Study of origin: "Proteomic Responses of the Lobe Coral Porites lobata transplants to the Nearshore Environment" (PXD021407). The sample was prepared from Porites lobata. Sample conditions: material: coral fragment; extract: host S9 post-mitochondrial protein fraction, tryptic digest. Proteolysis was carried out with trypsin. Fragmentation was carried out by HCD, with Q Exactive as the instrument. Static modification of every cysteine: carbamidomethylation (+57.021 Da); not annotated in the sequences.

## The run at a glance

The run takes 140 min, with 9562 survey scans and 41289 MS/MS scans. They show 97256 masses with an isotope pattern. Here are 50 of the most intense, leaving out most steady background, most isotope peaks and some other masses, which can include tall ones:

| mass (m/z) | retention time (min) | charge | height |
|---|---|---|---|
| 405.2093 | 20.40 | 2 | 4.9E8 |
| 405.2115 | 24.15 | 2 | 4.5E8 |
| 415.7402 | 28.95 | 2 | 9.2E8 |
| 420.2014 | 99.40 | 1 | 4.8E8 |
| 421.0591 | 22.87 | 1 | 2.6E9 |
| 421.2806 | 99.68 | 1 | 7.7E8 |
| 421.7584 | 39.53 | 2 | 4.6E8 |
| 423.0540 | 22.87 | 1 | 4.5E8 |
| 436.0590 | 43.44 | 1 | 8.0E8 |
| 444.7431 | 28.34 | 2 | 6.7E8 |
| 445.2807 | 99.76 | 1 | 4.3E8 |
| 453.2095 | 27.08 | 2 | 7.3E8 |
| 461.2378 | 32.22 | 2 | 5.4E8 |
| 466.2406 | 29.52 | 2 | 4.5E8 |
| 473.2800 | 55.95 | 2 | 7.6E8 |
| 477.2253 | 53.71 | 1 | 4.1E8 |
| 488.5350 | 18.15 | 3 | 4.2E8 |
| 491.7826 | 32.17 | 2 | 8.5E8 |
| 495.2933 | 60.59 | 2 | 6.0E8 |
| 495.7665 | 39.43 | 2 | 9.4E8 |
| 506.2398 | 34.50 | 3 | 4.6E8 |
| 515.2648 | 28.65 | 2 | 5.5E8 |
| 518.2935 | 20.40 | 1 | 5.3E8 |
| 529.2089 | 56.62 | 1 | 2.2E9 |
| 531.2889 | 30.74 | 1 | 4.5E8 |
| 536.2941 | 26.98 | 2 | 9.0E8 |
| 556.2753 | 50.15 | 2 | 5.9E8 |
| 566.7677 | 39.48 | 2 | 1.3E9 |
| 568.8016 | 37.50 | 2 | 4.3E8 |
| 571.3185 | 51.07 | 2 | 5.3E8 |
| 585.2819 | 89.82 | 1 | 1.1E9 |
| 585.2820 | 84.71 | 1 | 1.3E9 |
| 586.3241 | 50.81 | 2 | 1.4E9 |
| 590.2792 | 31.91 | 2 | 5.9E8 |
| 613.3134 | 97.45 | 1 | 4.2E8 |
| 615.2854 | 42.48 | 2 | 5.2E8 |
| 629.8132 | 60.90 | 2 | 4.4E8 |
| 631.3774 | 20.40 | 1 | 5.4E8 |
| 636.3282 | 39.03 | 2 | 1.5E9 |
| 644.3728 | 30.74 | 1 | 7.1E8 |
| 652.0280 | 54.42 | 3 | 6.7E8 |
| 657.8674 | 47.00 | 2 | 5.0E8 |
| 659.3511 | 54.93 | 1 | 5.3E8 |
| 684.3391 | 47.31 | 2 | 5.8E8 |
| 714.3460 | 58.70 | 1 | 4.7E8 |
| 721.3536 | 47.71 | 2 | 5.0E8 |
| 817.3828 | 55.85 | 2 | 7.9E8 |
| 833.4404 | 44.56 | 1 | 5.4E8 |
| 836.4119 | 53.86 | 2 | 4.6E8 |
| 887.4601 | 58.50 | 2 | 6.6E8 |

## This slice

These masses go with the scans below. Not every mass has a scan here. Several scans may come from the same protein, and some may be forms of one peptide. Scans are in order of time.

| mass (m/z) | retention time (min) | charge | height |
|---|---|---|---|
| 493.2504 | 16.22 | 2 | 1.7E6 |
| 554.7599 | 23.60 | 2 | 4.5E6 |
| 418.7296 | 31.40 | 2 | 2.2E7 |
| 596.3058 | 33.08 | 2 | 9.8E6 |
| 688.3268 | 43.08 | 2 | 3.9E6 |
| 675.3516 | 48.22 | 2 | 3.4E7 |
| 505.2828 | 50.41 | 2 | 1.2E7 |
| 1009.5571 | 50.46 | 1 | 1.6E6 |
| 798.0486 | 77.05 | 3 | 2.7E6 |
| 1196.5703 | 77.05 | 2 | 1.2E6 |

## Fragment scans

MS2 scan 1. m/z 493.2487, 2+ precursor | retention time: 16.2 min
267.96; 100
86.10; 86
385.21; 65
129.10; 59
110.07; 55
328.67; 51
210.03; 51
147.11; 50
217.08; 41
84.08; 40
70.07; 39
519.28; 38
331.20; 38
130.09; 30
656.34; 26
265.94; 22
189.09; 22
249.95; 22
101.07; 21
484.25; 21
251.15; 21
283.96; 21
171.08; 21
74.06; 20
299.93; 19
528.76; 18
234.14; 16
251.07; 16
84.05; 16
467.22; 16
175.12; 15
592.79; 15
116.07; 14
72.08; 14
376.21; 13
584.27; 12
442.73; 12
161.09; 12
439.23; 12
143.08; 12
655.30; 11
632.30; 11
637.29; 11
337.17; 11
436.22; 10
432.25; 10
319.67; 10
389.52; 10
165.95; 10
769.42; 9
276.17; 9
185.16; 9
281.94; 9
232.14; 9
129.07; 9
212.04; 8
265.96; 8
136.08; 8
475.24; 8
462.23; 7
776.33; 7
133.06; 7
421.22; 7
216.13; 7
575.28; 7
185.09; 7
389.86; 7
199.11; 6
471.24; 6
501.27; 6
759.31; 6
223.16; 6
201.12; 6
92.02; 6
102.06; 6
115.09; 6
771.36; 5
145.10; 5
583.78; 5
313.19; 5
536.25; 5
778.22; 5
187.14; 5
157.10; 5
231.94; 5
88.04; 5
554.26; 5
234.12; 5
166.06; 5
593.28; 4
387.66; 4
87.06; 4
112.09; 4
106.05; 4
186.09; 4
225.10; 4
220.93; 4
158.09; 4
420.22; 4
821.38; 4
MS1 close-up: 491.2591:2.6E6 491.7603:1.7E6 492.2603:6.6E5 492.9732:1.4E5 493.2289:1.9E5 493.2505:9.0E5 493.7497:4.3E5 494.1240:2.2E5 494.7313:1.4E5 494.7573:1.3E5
Ranking:
1. TDLHSTPSK, good
Protein: Glutathione peroxidase (PLOB_00034777, A0ABN8P1Y9)
Fragment matches:
imm(L/I) 86.10
y7^2 385.21
y1-18 129.10
imm(H) 110.07
y6^2 328.67
y1 147.11
b2 217.08
imm(K-17) 84.08
imm(P) 70.07
y5 519.28
y3 331.20
y1-17 130.09
y6 656.34
a2 189.09
parent-18^2 484.25
int. LH 251.15
a1 74.06
y2 234.14
b4 467.22
y7-18^2 376.21
y8^2 442.73
a4 439.23
b6 655.30
b6-18 637.29
y4 432.25
y6-18^2 319.67
y7 769.42
y2-18 216.13
int. PS 185.09
int. TP 199.11
y5-18 501.27
int. LH-28 223.16
y3-18 313.19
b5-18 536.25
int. PS-28 157.10
imm(D) 88.04
b5 554.26
int. HS 225.10
b8-18 821.38

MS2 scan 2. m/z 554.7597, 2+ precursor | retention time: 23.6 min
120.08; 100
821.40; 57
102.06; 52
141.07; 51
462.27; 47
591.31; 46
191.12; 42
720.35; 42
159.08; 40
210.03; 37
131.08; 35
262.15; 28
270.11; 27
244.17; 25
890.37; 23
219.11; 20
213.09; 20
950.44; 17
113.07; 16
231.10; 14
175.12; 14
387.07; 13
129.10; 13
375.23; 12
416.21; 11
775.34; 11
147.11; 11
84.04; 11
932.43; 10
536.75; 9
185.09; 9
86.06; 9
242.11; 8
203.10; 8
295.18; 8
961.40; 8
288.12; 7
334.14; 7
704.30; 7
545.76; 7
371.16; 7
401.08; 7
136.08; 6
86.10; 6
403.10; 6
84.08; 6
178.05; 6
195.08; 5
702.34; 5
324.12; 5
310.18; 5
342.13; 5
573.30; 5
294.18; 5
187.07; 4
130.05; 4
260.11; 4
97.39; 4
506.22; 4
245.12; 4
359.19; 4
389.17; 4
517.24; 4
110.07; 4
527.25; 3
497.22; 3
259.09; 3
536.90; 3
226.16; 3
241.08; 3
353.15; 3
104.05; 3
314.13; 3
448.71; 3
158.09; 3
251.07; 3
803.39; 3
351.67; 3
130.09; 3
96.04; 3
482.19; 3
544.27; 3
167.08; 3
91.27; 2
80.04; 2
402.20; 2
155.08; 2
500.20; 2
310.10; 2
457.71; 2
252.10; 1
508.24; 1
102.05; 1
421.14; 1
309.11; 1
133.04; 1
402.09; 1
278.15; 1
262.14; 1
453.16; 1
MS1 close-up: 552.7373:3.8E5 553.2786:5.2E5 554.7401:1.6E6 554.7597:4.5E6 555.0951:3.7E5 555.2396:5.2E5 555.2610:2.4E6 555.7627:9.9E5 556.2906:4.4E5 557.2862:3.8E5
Ranking:
1. GTETEESLSR, firm
Protein: guanylate kinase (PLOB_00022061, A0ABN8NR66)
Fragment matches:
y7 821.40
imm(E) 102.06
b2-18 141.07
y4 462.27
y5 591.31
y6 720.35
b2 159.08
a2 131.08
y2 262.15
b3-18 270.11
int. TE-18 213.09
y8 950.44
int. TE 231.10
y1 175.12
y3 375.23
imm(E-18) 84.04
y8-18 932.43
int. TE-28 203.10
b3 288.12
parent-18^2 545.76
b4-18 371.16
imm(L/I) 86.10
y6-18 702.34
y5-18 573.30
y2-17 245.12
b4 389.17
y9-18^2 517.24
int. EE 259.09
int. EE-18 241.08
y1-17 158.09
y7-18 803.39
y6-18^2 351.67
y7-18^2 402.20
b5-18 500.20

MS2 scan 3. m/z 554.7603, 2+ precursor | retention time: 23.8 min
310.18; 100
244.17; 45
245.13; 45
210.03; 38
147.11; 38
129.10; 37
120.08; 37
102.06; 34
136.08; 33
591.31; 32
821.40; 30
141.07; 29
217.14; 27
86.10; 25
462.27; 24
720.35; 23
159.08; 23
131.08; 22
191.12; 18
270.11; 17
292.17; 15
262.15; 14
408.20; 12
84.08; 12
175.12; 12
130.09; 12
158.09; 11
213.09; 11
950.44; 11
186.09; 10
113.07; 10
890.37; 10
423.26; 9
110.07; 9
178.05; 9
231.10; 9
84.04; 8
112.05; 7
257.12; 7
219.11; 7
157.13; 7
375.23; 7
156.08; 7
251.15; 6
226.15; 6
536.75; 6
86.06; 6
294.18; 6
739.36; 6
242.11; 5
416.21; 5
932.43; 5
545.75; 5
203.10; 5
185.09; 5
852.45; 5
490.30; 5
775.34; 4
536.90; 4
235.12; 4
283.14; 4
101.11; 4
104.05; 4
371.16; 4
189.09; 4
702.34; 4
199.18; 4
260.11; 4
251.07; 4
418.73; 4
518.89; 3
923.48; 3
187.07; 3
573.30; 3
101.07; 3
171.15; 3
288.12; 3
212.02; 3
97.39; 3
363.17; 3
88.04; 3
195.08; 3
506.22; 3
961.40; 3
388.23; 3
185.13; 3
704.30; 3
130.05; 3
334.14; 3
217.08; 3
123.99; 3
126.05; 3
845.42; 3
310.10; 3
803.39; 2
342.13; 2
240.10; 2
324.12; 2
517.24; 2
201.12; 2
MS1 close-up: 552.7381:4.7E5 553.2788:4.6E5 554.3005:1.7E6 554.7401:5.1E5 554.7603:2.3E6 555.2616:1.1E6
Same precursor as scan 2 and at about the same time. Shared peaks include that scan's y1, y2, y3, y4, y5, y6, y7 and y8.
Ranking:
1. GTETEESLSR, firm
Protein: guanylate kinase (PLOB_00022061, A0ABN8NR66)
Fragment matches:
imm(E) 102.06
y5 591.31
y7 821.40
b2-18 141.07
imm(L/I) 86.10
y4 462.27
y6 720.35
b2 159.08
a2 131.08
b3-18 270.11
y2 262.15
y1 175.12
y1-17 158.09
y8 950.44
imm(E-18) 84.04
y3 375.23
y8-18 932.43
parent-18^2 545.75
b4-18 371.16
y6-18 702.34
y5-18 573.30
b3 288.12
y7-18 803.39
y9-18^2 517.24

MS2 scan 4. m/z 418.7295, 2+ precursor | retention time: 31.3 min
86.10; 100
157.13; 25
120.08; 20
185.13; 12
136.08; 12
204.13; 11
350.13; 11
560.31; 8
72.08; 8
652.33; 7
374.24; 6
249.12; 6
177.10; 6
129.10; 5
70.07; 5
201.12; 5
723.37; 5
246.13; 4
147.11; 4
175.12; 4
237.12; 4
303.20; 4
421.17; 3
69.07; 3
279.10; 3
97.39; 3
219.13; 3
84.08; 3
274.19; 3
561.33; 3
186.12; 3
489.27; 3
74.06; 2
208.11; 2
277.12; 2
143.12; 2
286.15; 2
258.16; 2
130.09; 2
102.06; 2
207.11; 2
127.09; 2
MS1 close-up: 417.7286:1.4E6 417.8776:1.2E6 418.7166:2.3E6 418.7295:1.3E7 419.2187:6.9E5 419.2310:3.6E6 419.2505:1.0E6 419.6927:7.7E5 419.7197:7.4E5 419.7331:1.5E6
Ranking:
1. IAYDAVGK, firm
Protein: Uncharacterized protein (PLOB_00021911, A0ABN8RN05)
Fragment matches:
imm(L/I) 86.10
a2 157.13
b2 185.13
imm(Y) 136.08
y2 204.13
int. AYD 350.13
imm(V) 72.08
y6 652.33
y4 374.24
y1-18 129.10
y7 723.37
y1 147.11
y3 303.20
int. AYDA 421.17
int. YD 279.10
imm(K-17) 84.08
y2-18 186.12
y5 489.27
y1-17 130.09

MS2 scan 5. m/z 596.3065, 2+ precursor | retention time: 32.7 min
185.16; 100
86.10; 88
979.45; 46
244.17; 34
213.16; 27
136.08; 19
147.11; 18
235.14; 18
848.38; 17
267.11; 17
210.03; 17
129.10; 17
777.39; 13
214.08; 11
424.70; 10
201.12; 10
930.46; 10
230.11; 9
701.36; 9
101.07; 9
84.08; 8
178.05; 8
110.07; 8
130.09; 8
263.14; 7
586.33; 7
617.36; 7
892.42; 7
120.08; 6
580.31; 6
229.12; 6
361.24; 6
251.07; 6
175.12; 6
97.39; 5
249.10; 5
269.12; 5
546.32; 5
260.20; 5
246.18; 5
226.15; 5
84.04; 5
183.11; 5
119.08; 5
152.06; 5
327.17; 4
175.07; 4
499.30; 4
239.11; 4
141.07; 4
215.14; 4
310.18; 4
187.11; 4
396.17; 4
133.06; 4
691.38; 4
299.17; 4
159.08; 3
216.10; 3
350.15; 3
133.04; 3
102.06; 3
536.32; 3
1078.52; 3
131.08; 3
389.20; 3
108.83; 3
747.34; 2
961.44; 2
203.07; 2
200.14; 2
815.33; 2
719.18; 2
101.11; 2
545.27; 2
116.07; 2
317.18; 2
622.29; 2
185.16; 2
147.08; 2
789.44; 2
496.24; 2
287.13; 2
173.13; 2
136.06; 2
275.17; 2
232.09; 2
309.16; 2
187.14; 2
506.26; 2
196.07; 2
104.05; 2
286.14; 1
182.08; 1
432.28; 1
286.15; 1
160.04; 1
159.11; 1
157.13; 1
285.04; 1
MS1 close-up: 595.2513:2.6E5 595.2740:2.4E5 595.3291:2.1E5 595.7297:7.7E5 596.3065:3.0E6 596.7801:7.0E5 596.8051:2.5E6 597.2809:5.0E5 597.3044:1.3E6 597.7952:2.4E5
Ranking:
1. IVSDCANATLK, firm
Protein: Uncharacterized protein (PLOB_00021911, A0ABN8RN05)
Fragment matches:
a2 185.16
imm(L/I) 86.10
y9 979.45
b2 213.16
y1 147.11
y1-18 129.10
y7 777.39
imm(K-17) 84.08
y1-17 130.09
y6 617.36
y8 892.42
y3 361.24
int. NAT-18 269.12
y5 546.32
y2 260.20
int. SD-28 175.07
int. TL 215.14
int. VS 187.11
imm(C(cam)) 133.04
y10 1078.52
y7^2 389.20
y9-18 961.44
int. SD 203.07
imm(K) 101.11
int. NAT 287.13
int. TL-28 187.14
y4 432.28
int. VS-28 159.11

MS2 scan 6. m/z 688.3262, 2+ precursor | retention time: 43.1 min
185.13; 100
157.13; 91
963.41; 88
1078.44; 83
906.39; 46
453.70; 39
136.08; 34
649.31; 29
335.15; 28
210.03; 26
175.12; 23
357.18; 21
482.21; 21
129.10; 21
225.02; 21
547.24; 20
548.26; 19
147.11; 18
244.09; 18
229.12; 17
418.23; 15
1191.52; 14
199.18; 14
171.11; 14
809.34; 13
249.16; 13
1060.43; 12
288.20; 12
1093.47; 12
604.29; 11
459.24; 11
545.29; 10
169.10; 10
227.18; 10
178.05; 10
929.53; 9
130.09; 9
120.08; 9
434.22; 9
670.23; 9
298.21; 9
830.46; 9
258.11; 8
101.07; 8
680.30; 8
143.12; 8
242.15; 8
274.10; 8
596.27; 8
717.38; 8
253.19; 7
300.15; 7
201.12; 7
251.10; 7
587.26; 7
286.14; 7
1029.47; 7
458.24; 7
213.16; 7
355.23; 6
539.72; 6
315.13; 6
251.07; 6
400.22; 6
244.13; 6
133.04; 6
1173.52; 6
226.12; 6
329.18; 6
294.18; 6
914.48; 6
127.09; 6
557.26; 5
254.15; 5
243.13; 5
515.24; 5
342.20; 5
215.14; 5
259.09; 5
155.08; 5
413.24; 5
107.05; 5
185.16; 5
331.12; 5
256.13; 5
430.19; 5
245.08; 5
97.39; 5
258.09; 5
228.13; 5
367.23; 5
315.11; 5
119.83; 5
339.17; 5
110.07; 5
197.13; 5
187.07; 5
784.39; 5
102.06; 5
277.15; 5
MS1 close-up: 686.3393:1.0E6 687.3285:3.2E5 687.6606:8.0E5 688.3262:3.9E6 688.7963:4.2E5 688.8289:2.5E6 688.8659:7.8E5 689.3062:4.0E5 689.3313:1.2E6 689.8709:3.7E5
Ranking:
1. ALIDGPCTNVCR, firm
Protein: Large ribosomal subunit protein eL14 (PLOB_00004384, A0ABN8QBG4)
Fragment matches:
b2 185.13
a2 157.13
y8 963.41
y9 1078.44
y7 906.39
y7^2 453.70
y5 649.31
y2 335.15
y1 175.12
y8^2 482.21
y4 548.26
int. ID 229.12
y10 1191.52
int. LI-28 199.18
y6 809.34
y9-18 1060.43
int. LI 227.18
y3 434.22
b3 298.21
y10^2 596.27
int. ID-28 201.12
y10-18^2 587.26
int. IDG 286.14
y9^2 539.72
imm(C(cam)) 133.04
y10-18 1173.52
int. GP-28 127.09
int. LID 342.20
int. GP 155.08
b4 413.24
int. PC 258.09
int. GPC 315.11

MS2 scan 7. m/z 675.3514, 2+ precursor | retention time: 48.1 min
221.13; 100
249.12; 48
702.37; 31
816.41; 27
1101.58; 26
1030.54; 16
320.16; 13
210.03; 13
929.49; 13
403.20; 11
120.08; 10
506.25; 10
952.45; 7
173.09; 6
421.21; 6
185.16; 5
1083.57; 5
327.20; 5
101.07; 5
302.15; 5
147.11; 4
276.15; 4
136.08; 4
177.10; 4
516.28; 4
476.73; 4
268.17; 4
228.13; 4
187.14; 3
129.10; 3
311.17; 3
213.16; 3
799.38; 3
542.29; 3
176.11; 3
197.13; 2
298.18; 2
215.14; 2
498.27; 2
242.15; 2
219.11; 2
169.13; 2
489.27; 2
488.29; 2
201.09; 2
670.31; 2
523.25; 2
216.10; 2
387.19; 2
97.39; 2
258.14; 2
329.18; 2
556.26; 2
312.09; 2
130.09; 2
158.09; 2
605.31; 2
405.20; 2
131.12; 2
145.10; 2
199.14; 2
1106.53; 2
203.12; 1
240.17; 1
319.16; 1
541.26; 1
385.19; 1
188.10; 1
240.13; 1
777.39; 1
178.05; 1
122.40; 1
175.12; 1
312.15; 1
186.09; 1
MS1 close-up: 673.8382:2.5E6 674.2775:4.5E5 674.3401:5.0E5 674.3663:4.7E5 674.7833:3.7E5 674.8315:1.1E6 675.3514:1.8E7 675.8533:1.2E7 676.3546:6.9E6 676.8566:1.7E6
Ranking:
1. TFATINPVTEEK, fair
Fragment matches:
a2 221.13
b2 249.12
y6 702.37
y7 816.41
y10 1101.58
y9 1030.54
b3 320.16
y8 929.49
b4-18 403.20
imm(F) 120.08
y4 506.25
int. AT 173.09
b4 421.21
y10-18 1083.57
b3-18 302.15
y1 147.11
y2 276.15
b5-18 516.28
int. IN 228.13
int. TI-28 187.14
y1-18 129.10
int. NPV 311.17
y7-17 799.38
y10-18^2 542.29
int. PV 197.13
int. PVT 298.18
int. TI 215.14
int. FA 219.11
int. PV-28 169.13
y3-18 387.19
y2-18 258.14
int. TIN 329.18
int. PVTEE 556.26
y1-17 130.09
y5 605.31
y3 405.20
int. AT-28 145.10

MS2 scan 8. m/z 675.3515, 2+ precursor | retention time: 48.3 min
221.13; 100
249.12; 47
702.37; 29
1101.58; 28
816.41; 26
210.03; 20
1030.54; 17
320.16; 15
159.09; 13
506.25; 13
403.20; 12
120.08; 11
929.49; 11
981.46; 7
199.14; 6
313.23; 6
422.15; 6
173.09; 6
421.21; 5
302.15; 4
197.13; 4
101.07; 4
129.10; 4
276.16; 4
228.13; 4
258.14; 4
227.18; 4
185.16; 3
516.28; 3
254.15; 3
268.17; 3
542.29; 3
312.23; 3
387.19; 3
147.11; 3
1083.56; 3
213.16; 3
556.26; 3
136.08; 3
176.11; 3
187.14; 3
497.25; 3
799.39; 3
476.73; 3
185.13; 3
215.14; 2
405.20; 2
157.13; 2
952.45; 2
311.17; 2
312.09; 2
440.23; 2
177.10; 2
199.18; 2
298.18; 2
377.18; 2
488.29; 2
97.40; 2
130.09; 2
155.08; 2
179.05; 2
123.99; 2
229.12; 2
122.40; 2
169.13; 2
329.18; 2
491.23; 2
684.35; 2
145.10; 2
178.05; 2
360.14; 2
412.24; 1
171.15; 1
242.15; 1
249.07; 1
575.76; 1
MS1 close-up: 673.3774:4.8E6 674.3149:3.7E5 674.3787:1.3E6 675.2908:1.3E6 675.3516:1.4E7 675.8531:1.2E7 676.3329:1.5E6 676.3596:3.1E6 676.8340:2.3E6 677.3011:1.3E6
Ranking:
1. TFATINPVTEEK, fair
Fragment matches:
a2 221.13
b2 249.12
y6 702.37
y10 1101.58
y7 816.41
y9 1030.54
b3 320.16
y4 506.25
b4-18 403.20
imm(F) 120.08
y8 929.49
int. AT 173.09
b4 421.21
b3-18 302.15
int. PV 197.13
y1-18 129.10
y2 276.16
int. IN 228.13
y2-18 258.14
b5-18 516.28
y10-18^2 542.29
y3-18 387.19
y1 147.11
y10-18 1083.56
int. PVTEE 556.26
int. TI-28 187.14
y7-17 799.39
int. TI 215.14
y3 405.20
int. NPV 311.17
int. PVT 298.18
y1-17 130.09
int. AT-18 155.08
int. PV-28 169.13
int. TIN 329.18
y6-18 684.35
int. AT-28 145.10
int. TEE 360.14

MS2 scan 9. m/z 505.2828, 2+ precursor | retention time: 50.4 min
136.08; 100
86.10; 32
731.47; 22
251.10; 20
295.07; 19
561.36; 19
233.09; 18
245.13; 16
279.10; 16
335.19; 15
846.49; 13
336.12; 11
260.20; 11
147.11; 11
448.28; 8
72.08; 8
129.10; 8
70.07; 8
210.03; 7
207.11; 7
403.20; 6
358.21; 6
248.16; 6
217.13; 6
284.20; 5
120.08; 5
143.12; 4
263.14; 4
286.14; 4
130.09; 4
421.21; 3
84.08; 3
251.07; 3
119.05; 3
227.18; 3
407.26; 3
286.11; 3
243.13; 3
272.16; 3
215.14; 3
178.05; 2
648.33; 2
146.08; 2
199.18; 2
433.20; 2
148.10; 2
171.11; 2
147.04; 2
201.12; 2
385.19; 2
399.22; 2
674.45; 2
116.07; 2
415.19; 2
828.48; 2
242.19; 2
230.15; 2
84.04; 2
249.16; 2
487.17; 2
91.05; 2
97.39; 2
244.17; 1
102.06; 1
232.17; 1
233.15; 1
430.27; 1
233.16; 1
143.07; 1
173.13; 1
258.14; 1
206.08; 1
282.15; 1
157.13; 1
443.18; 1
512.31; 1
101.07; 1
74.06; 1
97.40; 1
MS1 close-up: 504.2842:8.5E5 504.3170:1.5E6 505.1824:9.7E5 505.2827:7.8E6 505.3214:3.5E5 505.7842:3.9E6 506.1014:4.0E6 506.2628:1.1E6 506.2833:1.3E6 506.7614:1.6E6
Ranking:
1. YDGILLSTK, firm
Protein: 60S ribosomal protein L11 (PLOB_00003699, A0ABN8Q9S3)
Fragment matches:
imm(Y) 136.08
imm(L/I) 86.10
y7 731.47
a2 251.10
y5 561.36
b2 279.10
y3 335.19
y8 846.49
b3 336.12
y1 147.11
y4 448.28
y1-18 129.10
y2 248.16
int. GIL 284.20
int. GI-28 143.12
int. DGI 286.14
y1-17 130.09
imm(K-17) 84.08
int. IL 227.18
int. IL-28 199.18
int. GI 171.11
int. LS 201.12
int. DGIL 399.22
y6 674.45
y8-18 828.48
y2-18 230.15
y4-18 430.27
int. LS-28 173.13
imm(T) 74.06

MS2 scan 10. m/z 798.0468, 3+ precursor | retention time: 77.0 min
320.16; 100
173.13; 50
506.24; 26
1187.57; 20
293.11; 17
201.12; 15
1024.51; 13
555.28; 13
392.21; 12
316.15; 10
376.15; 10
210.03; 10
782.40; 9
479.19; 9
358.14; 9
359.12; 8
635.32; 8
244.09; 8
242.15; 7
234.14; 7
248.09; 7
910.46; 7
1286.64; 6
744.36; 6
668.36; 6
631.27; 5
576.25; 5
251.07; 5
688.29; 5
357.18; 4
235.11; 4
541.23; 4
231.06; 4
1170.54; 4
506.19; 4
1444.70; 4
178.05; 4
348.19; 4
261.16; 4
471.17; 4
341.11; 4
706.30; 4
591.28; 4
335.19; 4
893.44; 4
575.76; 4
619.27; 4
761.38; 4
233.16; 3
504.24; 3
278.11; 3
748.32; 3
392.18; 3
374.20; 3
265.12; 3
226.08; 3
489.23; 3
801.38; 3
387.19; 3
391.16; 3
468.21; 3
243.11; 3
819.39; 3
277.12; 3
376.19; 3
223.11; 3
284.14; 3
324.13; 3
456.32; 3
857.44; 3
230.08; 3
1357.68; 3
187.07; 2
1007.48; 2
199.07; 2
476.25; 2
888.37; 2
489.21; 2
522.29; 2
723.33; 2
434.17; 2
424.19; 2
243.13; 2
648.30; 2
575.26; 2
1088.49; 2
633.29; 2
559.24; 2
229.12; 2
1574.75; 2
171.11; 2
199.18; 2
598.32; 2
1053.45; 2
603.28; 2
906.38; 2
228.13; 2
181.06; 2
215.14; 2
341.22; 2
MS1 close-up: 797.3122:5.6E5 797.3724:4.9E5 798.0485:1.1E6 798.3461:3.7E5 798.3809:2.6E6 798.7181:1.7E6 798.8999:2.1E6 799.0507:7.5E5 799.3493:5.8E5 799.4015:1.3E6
Ranking:
1. SIDAGDFIESAVYNQNLYGTSK, firm
Protein: guanylate kinase (PLOB_00022061, A0ABN8NR66)
Fragment matches:
a2 173.13
y10 1187.57
b2 201.12
y9 1024.51
y5 555.28
y4 392.21
b3 316.15
y7 782.40
int. DAGD 359.12
int. DAG 244.09
y2 234.14
y8 910.46
y11 1286.64
y6 668.36
b7-18 688.29
int. IDAG 357.18
b6-18 541.23
y10-17 1170.54
y13 1444.70
b7 706.30
y3 335.19
y8-17 893.44
y9-17^2 504.24
y4-18 374.20
b8-18 801.38
b4 387.19
int. AGDF 391.16
b8 819.39
int. DFI 376.19
y12 1357.68
y9-17 1007.48
b11-18 1088.49
b6 559.24

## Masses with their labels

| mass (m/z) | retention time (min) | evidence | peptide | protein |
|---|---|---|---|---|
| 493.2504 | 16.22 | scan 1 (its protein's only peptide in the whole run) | TDLHSTPSK | Glutathione peroxidase (A0ABN8P1Y9) (rests on one peptide) |
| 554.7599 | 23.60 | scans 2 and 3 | GTETEESLSR | guanylate kinase (A0ABN8NR66) |
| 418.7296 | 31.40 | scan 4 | IAYDAVGK | Uncharacterized protein (A0ABN8RN05) |
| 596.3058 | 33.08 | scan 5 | IVSDCANATLK | Uncharacterized protein (A0ABN8RN05) |
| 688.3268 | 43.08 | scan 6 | ALIDGPCTNVCR | Large ribosomal subunit protein eL14 (A0ABN8QBG4) |
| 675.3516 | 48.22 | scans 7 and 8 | TFATINPVTEEK (uncertain) | - |
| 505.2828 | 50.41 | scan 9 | YDGILLSTK | 60S ribosomal protein L11 (A0ABN8Q9S3) |
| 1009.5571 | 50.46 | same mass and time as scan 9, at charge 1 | YDGILLSTK | 60S ribosomal protein L11 (A0ABN8Q9S3) |
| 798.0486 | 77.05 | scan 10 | SIDAGDFIESAVYNQNLYGTSK | guanylate kinase (A0ABN8NR66) |
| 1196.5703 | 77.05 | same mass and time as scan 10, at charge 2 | SIDAGDFIESAVYNQNLYGTSK | guanylate kinase (A0ABN8NR66) |

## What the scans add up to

- Scans 2, 3 and 10: 2 peptides of guanylate kinase (PLOB_00022061, A0ABN8NR66). These scans cover residues 64-85 and 138-147 of its 197 residues.
- Scans 4 and 5: 2 peptides of Uncharacterized protein (PLOB_00021911, A0ABN8RN05). These scans cover residues 4-14 and 35-42 of its 88 residues.